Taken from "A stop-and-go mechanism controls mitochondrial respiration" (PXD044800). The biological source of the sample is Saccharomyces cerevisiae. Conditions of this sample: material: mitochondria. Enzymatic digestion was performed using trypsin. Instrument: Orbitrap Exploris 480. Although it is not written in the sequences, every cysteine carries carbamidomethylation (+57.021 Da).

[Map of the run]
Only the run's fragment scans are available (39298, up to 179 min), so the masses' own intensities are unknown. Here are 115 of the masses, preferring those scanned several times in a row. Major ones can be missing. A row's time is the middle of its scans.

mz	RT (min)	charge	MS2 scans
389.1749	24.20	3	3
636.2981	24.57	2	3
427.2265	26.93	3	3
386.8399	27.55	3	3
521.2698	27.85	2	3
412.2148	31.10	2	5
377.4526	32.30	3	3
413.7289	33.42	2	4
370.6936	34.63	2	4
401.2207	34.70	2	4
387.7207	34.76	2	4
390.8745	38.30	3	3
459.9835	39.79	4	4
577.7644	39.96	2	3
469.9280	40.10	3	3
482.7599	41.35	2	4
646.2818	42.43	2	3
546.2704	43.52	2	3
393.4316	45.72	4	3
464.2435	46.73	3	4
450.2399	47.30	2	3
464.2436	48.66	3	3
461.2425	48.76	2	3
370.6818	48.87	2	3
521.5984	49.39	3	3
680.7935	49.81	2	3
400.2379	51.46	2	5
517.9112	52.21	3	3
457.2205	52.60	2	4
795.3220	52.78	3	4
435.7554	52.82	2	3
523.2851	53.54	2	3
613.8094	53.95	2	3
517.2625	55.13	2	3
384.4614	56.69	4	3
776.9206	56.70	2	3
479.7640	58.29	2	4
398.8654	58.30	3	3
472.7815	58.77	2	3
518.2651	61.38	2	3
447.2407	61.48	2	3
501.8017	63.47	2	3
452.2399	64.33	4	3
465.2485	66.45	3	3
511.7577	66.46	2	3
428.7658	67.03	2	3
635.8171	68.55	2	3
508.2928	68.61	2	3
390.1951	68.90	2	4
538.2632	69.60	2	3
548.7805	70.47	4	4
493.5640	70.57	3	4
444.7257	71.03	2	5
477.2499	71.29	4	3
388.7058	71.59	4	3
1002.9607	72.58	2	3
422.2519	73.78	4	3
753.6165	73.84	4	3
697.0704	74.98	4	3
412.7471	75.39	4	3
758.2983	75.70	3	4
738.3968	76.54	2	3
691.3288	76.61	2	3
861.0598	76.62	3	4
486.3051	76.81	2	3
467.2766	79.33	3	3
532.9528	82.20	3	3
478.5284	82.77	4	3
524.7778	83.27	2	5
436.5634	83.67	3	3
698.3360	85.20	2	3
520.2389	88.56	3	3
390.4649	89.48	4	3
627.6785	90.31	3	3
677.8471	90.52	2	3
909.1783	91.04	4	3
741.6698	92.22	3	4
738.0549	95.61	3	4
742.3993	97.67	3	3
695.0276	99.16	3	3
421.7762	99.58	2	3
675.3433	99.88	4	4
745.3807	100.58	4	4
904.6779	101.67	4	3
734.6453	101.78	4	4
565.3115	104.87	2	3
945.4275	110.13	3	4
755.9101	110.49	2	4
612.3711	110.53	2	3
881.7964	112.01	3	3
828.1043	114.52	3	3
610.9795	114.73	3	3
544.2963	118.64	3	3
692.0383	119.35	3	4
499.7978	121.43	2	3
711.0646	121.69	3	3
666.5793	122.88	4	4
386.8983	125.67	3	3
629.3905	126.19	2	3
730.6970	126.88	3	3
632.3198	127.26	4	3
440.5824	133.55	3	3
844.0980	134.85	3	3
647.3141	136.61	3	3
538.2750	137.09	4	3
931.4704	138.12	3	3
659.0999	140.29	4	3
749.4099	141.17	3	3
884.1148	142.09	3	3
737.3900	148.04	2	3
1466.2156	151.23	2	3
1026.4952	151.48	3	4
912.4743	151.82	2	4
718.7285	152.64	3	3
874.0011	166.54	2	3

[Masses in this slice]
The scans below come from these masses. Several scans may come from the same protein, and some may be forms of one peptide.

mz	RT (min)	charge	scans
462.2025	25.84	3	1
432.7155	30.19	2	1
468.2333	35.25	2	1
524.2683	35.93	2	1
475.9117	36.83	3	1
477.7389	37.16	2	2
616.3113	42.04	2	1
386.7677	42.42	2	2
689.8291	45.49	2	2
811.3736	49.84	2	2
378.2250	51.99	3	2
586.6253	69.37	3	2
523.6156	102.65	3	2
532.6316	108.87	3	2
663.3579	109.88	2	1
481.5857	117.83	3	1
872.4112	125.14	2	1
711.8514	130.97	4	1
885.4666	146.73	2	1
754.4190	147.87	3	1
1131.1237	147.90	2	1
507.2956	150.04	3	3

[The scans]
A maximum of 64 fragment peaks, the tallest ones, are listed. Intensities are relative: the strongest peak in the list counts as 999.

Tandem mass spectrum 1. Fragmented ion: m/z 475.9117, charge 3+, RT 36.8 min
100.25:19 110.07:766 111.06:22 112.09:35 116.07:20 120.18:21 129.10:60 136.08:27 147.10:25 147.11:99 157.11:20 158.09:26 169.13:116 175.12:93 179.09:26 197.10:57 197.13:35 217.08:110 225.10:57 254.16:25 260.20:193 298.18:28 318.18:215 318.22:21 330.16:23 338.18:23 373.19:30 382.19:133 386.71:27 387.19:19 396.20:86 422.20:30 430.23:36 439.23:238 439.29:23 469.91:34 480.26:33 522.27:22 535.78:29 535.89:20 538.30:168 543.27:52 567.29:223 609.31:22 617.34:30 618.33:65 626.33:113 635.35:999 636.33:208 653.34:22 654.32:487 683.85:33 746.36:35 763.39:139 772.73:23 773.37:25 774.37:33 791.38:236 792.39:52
Candidate: RPSPESHPVTYR
Chance of being right: 0.99
Peak identities:
  175.12 y1 +R
  338.18 y2 +Y
  439.23 y3 +T
  538.30 y4 +V
  635.35 y5 +P
  318.18 y5^2+
  386.71 y6^2+ +H
  430.23 y7^2+ +S
  543.27 y9^2+ +PE
  254.16 b2 +RP
  567.29 b5 +SPE
  654.32 b6 +S
  791.38 b7 +H
  396.20 b7^2+
  157.11 y1-H2O
  158.09 y1-NH3
  422.20 y3-NH3
  617.34 y5-H2O
  618.33 y5-NH3
  773.37 b7-H2O
  774.37 b7-NH3
  387.19 b7-H2O^2+
  535.78 b10-H2O^2+
  626.33 a6
  763.39 a7
  469.91 precursor-H2O^3+
  169.13 int(PV-CO)
  197.10 int(SH-CO)
  197.13 int(PV)
  217.08 int(ES)
  225.10 int(SH)
  298.18 int(PVT)
  110.07 imm H
  112.09 imm R-NH3
  136.08 imm Y

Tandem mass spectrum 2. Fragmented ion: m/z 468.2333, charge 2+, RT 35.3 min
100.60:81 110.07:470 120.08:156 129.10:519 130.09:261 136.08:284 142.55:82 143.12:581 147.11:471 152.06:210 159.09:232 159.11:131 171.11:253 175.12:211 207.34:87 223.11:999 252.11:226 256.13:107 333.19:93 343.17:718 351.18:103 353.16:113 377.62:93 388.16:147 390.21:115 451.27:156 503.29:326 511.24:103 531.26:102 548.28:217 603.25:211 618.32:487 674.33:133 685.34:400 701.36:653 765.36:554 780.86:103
Candidate: AVM[Oxidation]DLQSR
Chance of being right: 0.99
Peak identities:
  175.12 y1 +R
  390.21 y3 +QS
  503.29 y4 +L
  618.32 y5 +D
  765.36 y6 +M[Oxidation]
  171.11 b2 +AV
  674.33 b6
  701.36 y6-CH4SO
  143.12 a2

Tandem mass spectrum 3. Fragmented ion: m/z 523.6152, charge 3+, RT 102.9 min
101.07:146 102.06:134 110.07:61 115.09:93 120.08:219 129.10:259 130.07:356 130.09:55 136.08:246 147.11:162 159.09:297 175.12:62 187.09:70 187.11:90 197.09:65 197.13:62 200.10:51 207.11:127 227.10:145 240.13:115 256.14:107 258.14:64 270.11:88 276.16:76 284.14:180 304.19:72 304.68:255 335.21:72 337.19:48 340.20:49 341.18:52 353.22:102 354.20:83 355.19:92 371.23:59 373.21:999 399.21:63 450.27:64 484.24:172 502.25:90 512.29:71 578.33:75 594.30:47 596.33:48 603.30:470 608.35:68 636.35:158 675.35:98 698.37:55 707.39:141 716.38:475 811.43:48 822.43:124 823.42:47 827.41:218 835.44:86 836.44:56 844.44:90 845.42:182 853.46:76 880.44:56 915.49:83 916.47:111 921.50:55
Candidate: Q[Deamidated]KLPWAQLTEPEK
Chance of being right: 0.95
Peak identities:
  147.11 y1 +K
  276.16 y2 +E
  373.21 y3 +P
  187.11 y3^2+
  502.25 y4 +E
  603.30 y5 +T
  716.38 y6 +L
  844.44 y7 +Q
  915.49 y8 +A
  258.14 b2 +Q[Deamidated]K
  371.23 b3 +L
  853.46 b7
  129.10 y1-H2O
  130.09 y1-NH3
  484.24 y4-H2O
  698.37 y6-H2O
  827.41 y7-NH3
  240.13 b2-H2O
  353.22 b3-H2O
  354.20 b3-NH3
  450.27 b4-H2O
  636.35 b5-H2O
  707.39 b6-H2O
  835.44 b7-H2O
  836.44 b7-NH3
  102.06 a1
  200.10 int(AQ)
  227.10 int(EP)
  256.14 int(PW-CO)
  284.14 int(PW)
  101.07 imm Q
  159.09 imm W

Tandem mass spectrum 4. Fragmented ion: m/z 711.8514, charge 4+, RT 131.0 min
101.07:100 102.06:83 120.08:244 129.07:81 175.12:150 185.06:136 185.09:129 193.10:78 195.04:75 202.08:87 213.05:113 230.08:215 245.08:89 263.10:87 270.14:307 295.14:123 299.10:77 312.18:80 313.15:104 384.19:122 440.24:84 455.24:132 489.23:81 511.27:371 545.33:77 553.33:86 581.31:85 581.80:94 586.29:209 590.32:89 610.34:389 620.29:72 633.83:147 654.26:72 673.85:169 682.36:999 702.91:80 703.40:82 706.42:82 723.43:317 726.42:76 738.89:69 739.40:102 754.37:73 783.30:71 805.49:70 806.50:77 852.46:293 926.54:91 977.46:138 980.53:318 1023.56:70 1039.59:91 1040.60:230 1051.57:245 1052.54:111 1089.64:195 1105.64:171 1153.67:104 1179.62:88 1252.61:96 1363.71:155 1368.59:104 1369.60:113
Candidate: DNSLRPFM[Oxidation]FDELPSQAQELVAQHR
Chance of being right: 0.99
Peak identities:
  175.12 y1 +R
  312.18 y2 +H
  440.24 y3 +Q
  511.27 y4 +A
  610.34 y5 +V
  723.43 y6 +L
  852.46 y7 +E
  980.53 y8 +Q
  1051.57 y9 +A
  1179.62 y10 +Q
  590.32 y10^2+
  633.83 y11^2+ +S
  1363.71 y12 +P
  682.36 y12^2+
  455.24 y12^3+
  738.89 y13^2+ +L
  230.08 b2 +DN
  586.29 b5 +SLR
  977.46 b8 +PFM[Oxidation]
  489.23 b8^2+
  620.29 b10^2+ +FD
  1368.59 b11 +E
  581.31 y10-H2O^2+
  581.80 y10-NH3^2+
  673.85 y12-NH3^2+
  213.05 b2-NH3
  299.10 b3-H2O
  202.08 a2
  185.09 int(PS)
  245.08 int(DE)
  263.10 int(FD)
  295.14 int(PSQ-H2O)
  313.15 int(PSQ)
  384.19 int(PSQA)
  654.26 int(PFM[Oxidation]FD)
  783.30 int(PFM[Oxidation]FDE)
  101.07 imm Q
  102.06 imm E
  120.08 imm F
  1369.60 b11 isotope

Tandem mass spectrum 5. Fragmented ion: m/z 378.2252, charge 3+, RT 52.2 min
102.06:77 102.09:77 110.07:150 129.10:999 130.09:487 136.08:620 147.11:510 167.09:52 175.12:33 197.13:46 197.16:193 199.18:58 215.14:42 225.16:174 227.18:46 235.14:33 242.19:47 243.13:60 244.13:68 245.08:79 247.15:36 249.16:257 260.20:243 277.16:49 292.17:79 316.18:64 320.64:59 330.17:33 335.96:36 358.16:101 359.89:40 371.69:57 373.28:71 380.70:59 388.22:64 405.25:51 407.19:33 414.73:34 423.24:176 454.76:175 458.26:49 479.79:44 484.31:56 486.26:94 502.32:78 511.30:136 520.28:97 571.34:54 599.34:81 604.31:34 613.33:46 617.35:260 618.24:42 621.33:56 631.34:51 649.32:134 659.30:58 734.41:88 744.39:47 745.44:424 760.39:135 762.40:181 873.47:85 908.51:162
Candidate: ST[Dehydrated]SFLLEILK
Chance of being right: 0.15
Alternative assignments: STS[Dehydrated]FLLEILK [0.15]; S[Dehydrated]TSFLLEILK [0.15]; anything else [0.55]
These differ only in where the modification sits.
Peak identities (top candidate):
  147.11 y1 +K
  260.20 y2 +L
  373.28 y3 +I
  502.32 y4 +E
  631.34 b6
  760.39 b7 +E
  873.47 b8 +I
  129.10 y1-H2O
  130.09 y1-NH3
  242.19 y2-H2O
  484.31 y4-H2O
  613.33 b6-H2O
  102.06 imm E

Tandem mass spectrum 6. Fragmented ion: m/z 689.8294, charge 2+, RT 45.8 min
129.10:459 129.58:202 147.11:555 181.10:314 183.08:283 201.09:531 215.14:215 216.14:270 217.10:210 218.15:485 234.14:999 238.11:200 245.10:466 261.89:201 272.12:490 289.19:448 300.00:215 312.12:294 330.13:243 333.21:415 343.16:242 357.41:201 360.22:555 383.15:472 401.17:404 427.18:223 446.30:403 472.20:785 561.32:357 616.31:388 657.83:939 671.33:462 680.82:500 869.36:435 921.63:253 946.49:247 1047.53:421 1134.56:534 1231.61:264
Candidate: M[Oxidation]PSTEQQDIVSK
Chance of being right: 0.99
Peak identities:
  147.11 y1 +K
  234.14 y2 +S
  333.21 y3 +V
  446.30 y4 +I
  561.32 y5 +D
  946.49 y8 +EQQ
  1047.53 y9 +T
  1134.56 y10 +S
  1231.61 y11 +P
  616.31 y11^2+
  245.10 b2 +M[Oxidation]P
  129.10 y1-H2O
  181.10 b2-CH4SO
  869.36 b8-CH4SO
  217.10 a2
  657.83 precursor-CH4SO^2+
  680.82 precursor-H2O^2+

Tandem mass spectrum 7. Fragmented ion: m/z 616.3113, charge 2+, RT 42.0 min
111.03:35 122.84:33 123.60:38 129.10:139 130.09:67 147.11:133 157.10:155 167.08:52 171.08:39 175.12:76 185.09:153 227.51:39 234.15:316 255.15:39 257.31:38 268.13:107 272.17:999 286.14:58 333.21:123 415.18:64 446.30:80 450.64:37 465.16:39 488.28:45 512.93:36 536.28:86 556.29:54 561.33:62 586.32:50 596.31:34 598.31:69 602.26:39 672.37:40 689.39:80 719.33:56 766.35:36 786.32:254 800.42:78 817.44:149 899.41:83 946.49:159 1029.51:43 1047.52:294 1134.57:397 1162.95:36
Compared with scan 6, the neutral mass is about 147.04 Da lighter. The peaks in common include that scan's y1, y2, y3, y4, y5, y8, y9 and y10.
Candidate: PSTEQQDIVSK
Chance of being right: 0.99
Peak identities:
  147.11 y1 +K
  234.15 y2 +S
  333.21 y3 +V
  446.30 y4 +I
  561.33 y5 +D
  689.39 y6 +Q
  817.44 y7 +Q
  946.49 y8 +E
  1047.52 y9 +T
  1134.57 y10 +S
  185.09 b2 +PS
  286.14 b3 +T
  786.32 b7
  899.41 b8 +I
  129.10 y1-H2O
  130.09 y1-NH3
  800.42 y7-NH3
  1029.51 y9-H2O
  167.08 b2-H2O
  268.13 b3-H2O
  157.10 a2

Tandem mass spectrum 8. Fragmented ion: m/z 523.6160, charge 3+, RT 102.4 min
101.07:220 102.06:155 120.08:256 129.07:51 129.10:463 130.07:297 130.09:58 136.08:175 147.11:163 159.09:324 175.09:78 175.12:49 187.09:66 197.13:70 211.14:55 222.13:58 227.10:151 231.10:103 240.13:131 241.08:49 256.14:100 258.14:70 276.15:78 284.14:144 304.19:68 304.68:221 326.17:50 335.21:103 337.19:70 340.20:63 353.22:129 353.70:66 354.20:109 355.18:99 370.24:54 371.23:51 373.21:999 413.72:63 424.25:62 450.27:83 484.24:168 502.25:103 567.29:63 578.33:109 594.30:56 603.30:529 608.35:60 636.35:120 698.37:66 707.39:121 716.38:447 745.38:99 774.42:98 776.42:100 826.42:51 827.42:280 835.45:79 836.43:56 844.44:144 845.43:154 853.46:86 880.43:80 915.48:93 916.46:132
The same precursor as scan 3. Recurring here: scan 3's y1, y2, y3, y4, y5, y6, y7 and y8.
Candidate: Q[Deamidated]KLPWAQLTEPEK
Chance of being right: 0.95
Peak identities:
  147.11 y1 +K
  276.15 y2 +E
  373.21 y3 +P
  502.25 y4 +E
  603.30 y5 +T
  716.38 y6 +L
  844.44 y7 +Q
  915.48 y8 +A
  258.14 b2 +Q[Deamidated]K
  371.23 b3 +L
  853.46 b7
  129.10 y1-H2O
  130.09 y1-NH3
  484.24 y4-H2O
  698.37 y6-H2O
  827.42 y7-NH3
  413.72 y7-H2O^2+
  240.13 b2-H2O
  353.22 b3-H2O
  354.20 b3-NH3
  450.27 b4-H2O
  636.35 b5-H2O
  707.39 b6-H2O
  835.45 b7-H2O
  836.43 b7-NH3
  102.06 a1
  211.14 int(LP)
  227.10 int(EP)
  231.10 int(TE)
  256.14 int(PW-CO)
  284.14 int(PW)
  101.07 imm Q
  159.09 imm W

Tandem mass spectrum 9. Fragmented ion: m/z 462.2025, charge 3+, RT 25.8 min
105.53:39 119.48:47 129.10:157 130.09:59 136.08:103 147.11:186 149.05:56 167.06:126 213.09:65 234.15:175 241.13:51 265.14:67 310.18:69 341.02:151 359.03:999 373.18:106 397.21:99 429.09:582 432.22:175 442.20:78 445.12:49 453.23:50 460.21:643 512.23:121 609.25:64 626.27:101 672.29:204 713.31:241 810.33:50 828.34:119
Candidate: TRDSPDSNDSYK
Chance of being right: 0.99
Peak identities:
  147.11 y1 +K
  310.18 y2 +Y
  397.21 y3 +S
  512.23 y4 +D
  626.27 y5 +N
  713.31 y6 +S
  828.34 y7 +D
  373.18 b3 +TRD
  460.21 b4 +S
  672.29 b6 +PD
  129.10 y1-H2O
  130.09 y1-NH3
  609.25 y5-NH3
  810.33 y7-H2O
  241.13 b2-NH3
  442.20 b4-H2O
  432.22 a4
  213.09 int(PD)
  136.08 imm Y

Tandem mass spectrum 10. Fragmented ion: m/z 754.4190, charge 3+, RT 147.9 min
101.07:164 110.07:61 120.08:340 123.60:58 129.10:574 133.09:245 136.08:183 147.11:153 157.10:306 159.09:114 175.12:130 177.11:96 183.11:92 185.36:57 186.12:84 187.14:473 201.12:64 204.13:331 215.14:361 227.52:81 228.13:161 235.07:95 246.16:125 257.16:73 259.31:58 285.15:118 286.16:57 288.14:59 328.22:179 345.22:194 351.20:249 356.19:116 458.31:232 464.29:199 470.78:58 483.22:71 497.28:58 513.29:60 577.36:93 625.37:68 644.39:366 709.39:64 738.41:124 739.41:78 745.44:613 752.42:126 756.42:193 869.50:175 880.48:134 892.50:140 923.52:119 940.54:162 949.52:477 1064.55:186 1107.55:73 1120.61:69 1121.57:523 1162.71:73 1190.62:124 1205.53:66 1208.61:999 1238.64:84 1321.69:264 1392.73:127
Candidate: TLLINSNLAISGDGFTWLVAR
Chance of being right: 0.90
Peak identities:
  175.12 y1 +R
  246.16 y2 +A
  345.22 y3 +V
  458.31 y4 +L
  644.39 y5 +W
  745.44 y6 +T
  892.50 y7 +F
  949.52 y8 +G
  1064.55 y9 +D
  1121.57 y10 +G
  1208.61 y11 +S
  1321.69 y12 +I
  1392.73 y13 +A
  215.14 b2 +TL
  328.22 b3 +L
  756.42 b7
  869.50 b8 +L
  940.54 b9 +A
  738.41 b7-H2O
  923.52 b9-NH3
  187.14 a2
  183.11 int(IS-H2O)
  201.12 int(IS)
  228.13 int(IN)
  288.14 int(TW)
  120.08 imm F
  159.09 imm W

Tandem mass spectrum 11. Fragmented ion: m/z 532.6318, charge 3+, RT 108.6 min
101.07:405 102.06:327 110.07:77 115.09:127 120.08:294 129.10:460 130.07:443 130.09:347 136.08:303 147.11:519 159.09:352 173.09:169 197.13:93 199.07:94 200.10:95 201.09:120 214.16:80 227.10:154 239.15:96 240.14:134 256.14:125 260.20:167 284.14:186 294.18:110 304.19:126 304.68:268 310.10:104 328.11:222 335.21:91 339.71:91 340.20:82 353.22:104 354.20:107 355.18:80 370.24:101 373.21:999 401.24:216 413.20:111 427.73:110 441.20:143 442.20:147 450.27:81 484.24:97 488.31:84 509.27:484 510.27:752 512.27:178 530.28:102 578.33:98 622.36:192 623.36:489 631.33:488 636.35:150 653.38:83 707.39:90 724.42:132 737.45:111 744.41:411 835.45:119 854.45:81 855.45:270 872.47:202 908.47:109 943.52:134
Candidate: QKLPWAQLTE[Methyl]PE[Methyl]K
Chance of being right: 0.40
Alternative assignments: anything else [0.60]
Peak identities:
  147.11 y1 +K
  530.28 y4 +E[Methyl]PE[Methyl]
  631.33 y5 +T
  744.41 y6 +L
  872.47 y7 +Q
  943.52 y8 +A
  370.24 b3 +QKL
  653.38 b5 +PW
  724.42 b6 +A
  129.10 y1-H2O
  130.09 y1-NH3
  512.27 y4-H2O
  854.45 y7-H2O
  855.45 y7-NH3
  427.73 y7-H2O^2+
  239.15 b2-H2O
  240.14 b2-NH3
  120.08 b2-H2O^2+
  353.22 b3-NH3
  450.27 b4-NH3
  636.35 b5-NH3
  707.39 b6-NH3
  354.20 b6-NH3^2+
  835.45 b7-NH3
  101.07 a1
  355.18 int(PWA)
  159.09 imm W

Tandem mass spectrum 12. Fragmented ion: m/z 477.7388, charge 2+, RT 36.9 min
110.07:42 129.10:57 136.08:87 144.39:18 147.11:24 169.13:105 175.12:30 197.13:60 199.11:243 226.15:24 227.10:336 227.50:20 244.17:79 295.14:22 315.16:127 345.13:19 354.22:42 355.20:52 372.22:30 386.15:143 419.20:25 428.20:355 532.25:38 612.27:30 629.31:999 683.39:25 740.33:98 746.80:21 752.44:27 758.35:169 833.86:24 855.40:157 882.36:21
Candidate: not identified

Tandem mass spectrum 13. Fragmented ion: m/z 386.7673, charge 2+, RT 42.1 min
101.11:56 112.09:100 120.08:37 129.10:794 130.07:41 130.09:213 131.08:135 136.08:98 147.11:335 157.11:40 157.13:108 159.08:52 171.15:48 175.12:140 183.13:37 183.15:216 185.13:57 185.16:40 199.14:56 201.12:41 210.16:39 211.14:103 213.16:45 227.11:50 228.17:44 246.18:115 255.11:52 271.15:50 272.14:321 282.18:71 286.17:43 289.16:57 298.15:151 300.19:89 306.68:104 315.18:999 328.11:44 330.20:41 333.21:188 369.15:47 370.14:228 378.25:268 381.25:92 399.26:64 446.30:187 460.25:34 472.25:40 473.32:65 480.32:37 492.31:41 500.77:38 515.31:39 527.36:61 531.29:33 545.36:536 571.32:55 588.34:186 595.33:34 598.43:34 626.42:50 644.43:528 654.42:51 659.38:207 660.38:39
Candidate: KVVLSVK
Chance of being right: 0.99
Peak identities:
  147.11 y1 +K
  246.18 y2 +V
  333.21 y3 +S
  446.30 y4 +L
  545.36 y5 +V
  644.43 y6 +V
  228.17 b2 +KV
  527.36 b5 +VLS
  626.42 b6 +V
  129.10 y1-H2O
  130.09 y1-NH3
  210.16 b2-H2O
  211.14 b2-NH3
  101.11 a1
  598.43 a6
  378.25 precursor-NH3^2+
  282.18 int(VLS-H2O)
  300.19 int(VLS)
  399.26 int(VVLS)

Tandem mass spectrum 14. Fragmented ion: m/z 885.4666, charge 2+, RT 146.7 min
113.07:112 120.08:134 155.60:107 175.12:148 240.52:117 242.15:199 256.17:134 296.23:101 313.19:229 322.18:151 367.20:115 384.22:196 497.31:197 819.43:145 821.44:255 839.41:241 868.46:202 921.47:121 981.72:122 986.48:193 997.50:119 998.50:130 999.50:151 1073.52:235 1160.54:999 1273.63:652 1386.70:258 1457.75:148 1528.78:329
Candidate: LQAALISSFGSLMEFR
Chance of being right: 0.99
Peak identities:
  175.12 y1 +R
  322.18 y2 +F
  839.41 y7
  986.48 y8 +F
  1073.52 y9 +S
  1160.54 y10 +S
  1273.63 y11 +I
  1386.70 y12 +L
  1457.75 y13 +A
  1528.78 y14 +A
  242.15 b2 +LQ
  313.19 b3 +A
  384.22 b4 +A
  497.31 b5 +L
  367.20 b4-NH3
  256.17 int(AAL)
  120.08 imm F

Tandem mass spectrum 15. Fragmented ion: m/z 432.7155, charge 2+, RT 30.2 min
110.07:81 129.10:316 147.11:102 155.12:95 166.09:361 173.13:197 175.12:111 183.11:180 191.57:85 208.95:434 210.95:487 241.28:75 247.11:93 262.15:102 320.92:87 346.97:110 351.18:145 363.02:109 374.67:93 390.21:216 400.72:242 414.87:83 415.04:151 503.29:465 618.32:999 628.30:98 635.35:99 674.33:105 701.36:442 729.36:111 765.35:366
Against scan 2, the neutral mass is about 71.04 Da lighter. The peaks in common include that scan's y1, y3, y4, y5 and y6.
Candidate: VM[Oxidation]DLQSR
Chance of being right: 0.99
Peak identities:
  175.12 y1 +R
  262.15 y2 +S
  390.21 y3 +Q
  503.29 y4 +L
  618.32 y5 +D
  765.35 y6 +M[Oxidation]
  247.11 b2 +VM[Oxidation]
  701.36 y6-CH4SO
  374.67 y6-NH3^2+
  183.11 b2-CH4SO
  400.72 precursor-CH4SO^2+

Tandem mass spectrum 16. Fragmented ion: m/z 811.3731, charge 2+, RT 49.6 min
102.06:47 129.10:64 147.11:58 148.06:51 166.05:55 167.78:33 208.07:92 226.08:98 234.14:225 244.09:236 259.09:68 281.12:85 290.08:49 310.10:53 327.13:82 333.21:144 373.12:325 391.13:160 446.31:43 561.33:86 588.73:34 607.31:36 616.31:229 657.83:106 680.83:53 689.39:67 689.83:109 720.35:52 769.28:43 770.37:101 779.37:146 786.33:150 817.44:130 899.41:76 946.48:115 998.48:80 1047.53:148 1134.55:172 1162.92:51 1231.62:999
Against scan 6, the neutral mass is about 243.09 Da heavier. Recurring here: that scan's y2, y3, y5, y8, y9, y10, y11 and y11^2+. Shifted by that mass: scan 6's y4 to 689.39 (y6 here).
Candidate: ENM[Oxidation]PSTEQQDIVSK
Chance of being right: 0.99
Peak identities:
  147.11 y1 +K
  234.14 y2 +S
  333.21 y3 +V
  561.33 y5 +DI
  689.39 y6 +Q
  817.44 y7 +Q
  946.48 y8 +E
  1047.53 y9 +T
  1134.55 y10 +S
  1231.62 y11 +P
  616.31 y11^2+
  689.83 y12^2+ +M[Oxidation]
  244.09 b2 +EN
  391.13 b3 +M[Oxidation]
  129.10 y1-H2O
  607.31 y11-H2O^2+
  657.83 y12-CH4SO^2+
  680.83 y12-H2O^2+
  226.08 b2-H2O
  327.13 b3-CH4SO
  373.12 b3-H2O
  102.06 a1
  779.37 precursor-CH4SO^2+

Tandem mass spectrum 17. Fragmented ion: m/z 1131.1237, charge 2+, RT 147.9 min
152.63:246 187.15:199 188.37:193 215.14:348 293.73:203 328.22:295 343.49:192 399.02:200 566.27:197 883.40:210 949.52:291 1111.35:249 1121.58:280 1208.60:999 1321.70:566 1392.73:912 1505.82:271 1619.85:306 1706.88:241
Same neutral mass as scan 10, in a different charge state and at about the same time. Recurring here: that scan's b2, b3, y8, y10, y11, y12 and y13.
Candidate: TLLINSNLAISGDGFTWLVAR
Chance of being right: 0.90
Peak identities:
  949.52 y8
  1121.58 y10 +GD
  1208.60 y11 +S
  1321.70 y12 +I
  1392.73 y13 +A
  1505.82 y14 +L
  1619.85 y15 +N
  1706.88 y16 +S
  215.14 b2 +TL
  328.22 b3 +L
  187.15 a2

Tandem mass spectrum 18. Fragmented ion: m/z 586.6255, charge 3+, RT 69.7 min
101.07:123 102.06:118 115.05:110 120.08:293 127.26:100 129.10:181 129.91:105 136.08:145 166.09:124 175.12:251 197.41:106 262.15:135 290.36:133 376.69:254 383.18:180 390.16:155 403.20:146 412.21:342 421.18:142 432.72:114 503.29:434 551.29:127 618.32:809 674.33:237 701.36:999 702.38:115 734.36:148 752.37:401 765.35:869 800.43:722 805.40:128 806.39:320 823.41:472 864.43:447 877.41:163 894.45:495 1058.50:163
Against scan 2, the neutral mass is about 822.40 Da heavier. Recurring here: scan 2's y1, y4, y5 and y6.
Candidate: QTHALSNAAVM[Oxidation]DLQSR
Chance of being right: 0.99
Peak identities:
  175.12 y1 +R
  262.15 y2 +S
  503.29 y4 +LQ
  618.32 y5 +D
  765.35 y6 +M[Oxidation]
  383.18 y6^2+
  864.43 y7 +V
  432.72 y7^2+
  551.29 b5
  752.37 b7 +SN
  376.69 b7^2+
  823.41 b8 +A
  412.21 b8^2+
  894.45 b9 +A
  701.36 y6-CH4SO
  800.43 y7-CH4SO
  421.18 b4-NH3
  734.36 b7-H2O
  805.40 b8-H2O
  806.39 b8-NH3
  403.20 b8-H2O^2+
  101.07 a1

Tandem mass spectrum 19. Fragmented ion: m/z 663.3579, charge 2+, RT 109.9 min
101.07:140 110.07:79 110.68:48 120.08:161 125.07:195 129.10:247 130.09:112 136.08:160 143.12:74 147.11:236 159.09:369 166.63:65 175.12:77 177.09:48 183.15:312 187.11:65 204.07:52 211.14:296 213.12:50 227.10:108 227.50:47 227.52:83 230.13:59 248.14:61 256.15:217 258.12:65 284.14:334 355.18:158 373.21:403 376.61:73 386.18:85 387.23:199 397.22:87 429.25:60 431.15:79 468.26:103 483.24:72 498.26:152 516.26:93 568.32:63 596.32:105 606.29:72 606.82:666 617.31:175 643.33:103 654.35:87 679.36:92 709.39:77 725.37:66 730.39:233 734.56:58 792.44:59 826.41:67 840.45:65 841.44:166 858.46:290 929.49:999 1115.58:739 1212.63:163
Candidate: LPWAQLTE[Methyl]PEK
Chance of being right: 0.80
Alternative assignments: LPWAQLTEPE[Methyl]K [0.10]
These differ only in where the modification sits.
Peak identities (top candidate):
  147.11 y1 +K
  373.21 y3 +PE
  516.26 y4 +E[Methyl]
  617.31 y5 +T
  730.39 y6 +L
  858.46 y7 +Q
  929.49 y8 +A
  1115.58 y9 +W
  1212.63 y10 +P
  606.82 y10^2+
  211.14 b2 +LP
  397.22 b3 +W
  468.26 b4 +A
  596.32 b5 +Q
  129.10 y1-H2O
  130.09 y1-NH3
  498.26 y4-H2O
  840.45 y7-H2O
  841.44 y7-NH3
  792.44 b7-H2O
  183.15 a2
  654.35 precursor-H2O^2+
  227.10 int(PE)
  256.15 int(PW-CO)
  258.12 int(WA)
  284.14 int(PW)
  355.18 int(PWA)
  386.18 int(WAQ)
  483.24 int(PWAQ)
  101.07 imm Q
  159.09 imm W

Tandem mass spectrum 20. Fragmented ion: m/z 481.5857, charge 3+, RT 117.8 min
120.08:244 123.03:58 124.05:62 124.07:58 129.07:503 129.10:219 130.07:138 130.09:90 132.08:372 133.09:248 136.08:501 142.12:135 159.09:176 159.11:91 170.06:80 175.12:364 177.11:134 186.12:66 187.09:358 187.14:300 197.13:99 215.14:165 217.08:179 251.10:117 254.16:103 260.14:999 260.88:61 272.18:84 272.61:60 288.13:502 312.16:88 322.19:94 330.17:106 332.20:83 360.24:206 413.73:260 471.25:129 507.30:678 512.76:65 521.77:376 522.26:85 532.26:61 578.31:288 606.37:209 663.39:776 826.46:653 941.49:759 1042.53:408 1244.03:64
Candidate: TWLTDYGVFGKR
Chance of being right: 0.99
Peak identities:
  175.12 y1 +R
  360.24 y3 +GK
  507.30 y4 +F
  254.16 y4^2+
  606.37 y5 +V
  663.39 y6 +G
  332.20 y6^2+
  826.46 y7 +Y
  413.73 y7^2+
  941.49 y8 +D
  471.25 y8^2+
  1042.53 y9 +T
  521.77 y9^2+
  578.31 y10^2+ +L
  288.13 b2 +TW
  512.76 y9-H2O^2+
  260.14 a2
  186.12 int(GK)
  187.14 int(LT-CO)
  197.13 int(LT-H2O)
  215.14 int(LT)
  217.08 int(TD)
  312.16 int(LTD-H2O)
  330.17 int(LTD)
  120.08 imm F
  136.08 imm Y
  159.09 imm W

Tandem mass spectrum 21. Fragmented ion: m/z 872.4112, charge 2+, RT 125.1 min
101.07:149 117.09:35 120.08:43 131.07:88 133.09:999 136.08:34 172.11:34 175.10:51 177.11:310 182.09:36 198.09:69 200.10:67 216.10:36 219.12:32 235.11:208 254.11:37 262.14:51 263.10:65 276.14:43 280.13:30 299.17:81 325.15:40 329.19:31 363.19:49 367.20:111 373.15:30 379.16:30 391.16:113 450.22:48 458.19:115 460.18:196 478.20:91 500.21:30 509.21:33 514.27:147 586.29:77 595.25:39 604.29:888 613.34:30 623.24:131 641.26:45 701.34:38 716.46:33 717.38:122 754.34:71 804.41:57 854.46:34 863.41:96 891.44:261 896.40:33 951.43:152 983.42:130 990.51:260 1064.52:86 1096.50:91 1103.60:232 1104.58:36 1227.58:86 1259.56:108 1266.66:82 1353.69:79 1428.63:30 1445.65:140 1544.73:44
Candidate: QAVW[Dioxidation]YISYGEWGPR
Chance of being right: 0.75
Alternative assignments: anything else [0.25]
Peak identities:
  329.19 y3 +GPR
  701.34 y6 +GEW
  951.43 y8 +SY
  1064.52 y9 +I
  1227.58 y10 +Y
  1445.65 y11 +W[Dioxidation]
  1544.73 y12 +V
  200.10 b2 +QA
  299.17 b3 +V
  1428.63 y11-NH3
  182.09 b2-H2O
  500.21 b4-NH3
  101.07 a1
  172.11 a2
  863.41 precursor-H2O^2+
  136.08 imm Y

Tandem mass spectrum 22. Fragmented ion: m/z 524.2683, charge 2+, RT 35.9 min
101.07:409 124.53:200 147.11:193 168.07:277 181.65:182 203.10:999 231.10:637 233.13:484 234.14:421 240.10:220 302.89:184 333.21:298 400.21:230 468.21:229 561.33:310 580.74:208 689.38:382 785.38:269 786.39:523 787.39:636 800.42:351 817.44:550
Compared with scan 7, the neutral mass is about 184.09 Da lighter. Recurring here: scan 7's y1, y2, y3, y5, y6 and y7.
Candidate: TEQQDIVSK
Chance of being right: 0.99
Peak identities:
  147.11 y1 +K
  234.14 y2 +S
  333.21 y3 +V
  561.33 y5 +DI
  689.38 y6 +Q
  817.44 y7 +Q
  231.10 b2 +TE
  800.42 y7-NH3
  400.21 y7-H2O^2+
  203.10 a2
  101.07 imm Q

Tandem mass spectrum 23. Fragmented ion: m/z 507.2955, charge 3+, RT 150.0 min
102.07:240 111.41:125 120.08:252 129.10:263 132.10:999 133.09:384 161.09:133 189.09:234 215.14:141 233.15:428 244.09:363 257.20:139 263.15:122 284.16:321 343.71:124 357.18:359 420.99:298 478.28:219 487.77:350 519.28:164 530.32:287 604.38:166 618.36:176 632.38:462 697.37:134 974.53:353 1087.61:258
Candidate: KKFDIVDQLLSTL
Chance of being right: 0.99
Peak identities:
  132.10 y1 +L
  233.15 y2 +T
  257.20 b2 +KK
  129.10 b2^2+
  632.38 b5 +FDI
  974.53 b8 +VDQ
  487.77 b8^2+
  1087.61 b9 +L
  215.14 y2-H2O
  604.38 a5
  161.09 int(ST-CO)
  189.09 int(ST)
  244.09 int(DQ)
  357.18 int(DQL)
  120.08 imm F

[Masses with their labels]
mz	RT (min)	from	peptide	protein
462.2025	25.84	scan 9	TRDSPDSNDSYK	LEU5
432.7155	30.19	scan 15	VM[Oxidation]DLQSR	COX5A
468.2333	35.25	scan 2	AVM[Oxidation]DLQSR	COX5A
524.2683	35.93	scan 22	TEQQDIVSK	COX5A
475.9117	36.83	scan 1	RPSPESHPVTYR	RSM24
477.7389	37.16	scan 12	unknown	-
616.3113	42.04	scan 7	PSTEQQDIVSK	COX5A
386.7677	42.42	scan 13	KVVLSVK	RSM24
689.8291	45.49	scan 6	M[Oxidation]PSTEQQDIVSK	COX5A
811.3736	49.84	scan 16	ENM[Oxidation]PSTEQQDIVSK	COX5A
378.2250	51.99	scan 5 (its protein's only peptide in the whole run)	ST[Dehydrated]SFLLEILK (only a guess)	SOV1, if the peptide is right (rests on one peptide)
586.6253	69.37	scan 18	QTHALSNAAVM[Oxidation]DLQSR	COX5A
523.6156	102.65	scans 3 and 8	Q[Deamidated]KLPWAQLTEPEK	COX5A
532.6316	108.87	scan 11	QKLPWAQLTE[Methyl]PE[Methyl]K (only a guess)	COX5A, if the peptide is right
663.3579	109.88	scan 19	LPWAQLTE[Methyl]PEK (site uncertain)	COX5A
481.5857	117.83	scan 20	TWLTDYGVFGKR	MRP1
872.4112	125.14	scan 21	QAVW[Dioxidation]YISYGEWGPR (uncertain)	COX5A, if the peptide is right
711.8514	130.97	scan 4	DNSLRPFM[Oxidation]FDELPSQAQELVAQHR	RSM24
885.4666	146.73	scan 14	LQAALISSFGSLMEFR	MRP1
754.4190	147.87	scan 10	TLLINSNLAISGDGFTWLVAR	MRP1
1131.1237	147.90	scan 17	TLLINSNLAISGDGFTWLVAR	MRP1
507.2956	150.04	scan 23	KKFDIVDQLLSTL	RSM24

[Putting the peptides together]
- Scans 1, 4, 13 and 23: 4 peptides of Small ribosomal subunit protein mS35 (RSM24, Q03976). These scans cover residues 126-149, 174-185, 199-205 and 307-319 of its 319 residues.
- Scans 2, 3, 6, 7, 8, 15, 16, 18, 19 and 22: 9 peptides of Cytochrome c oxidase subunit 5A, mitochondrial (COX5A, P00424). These scans cover residues 22-37, 39-52 and 57-69 of its 153 residues. Scans 11 and 21 may belong here too.
- Scans 10, 14, 17 and 20: 3 peptides of Small ribosomal subunit protein mS43 (MRP1, P10662). These scans cover residues 138-174 and 279-290 of its 321 residues.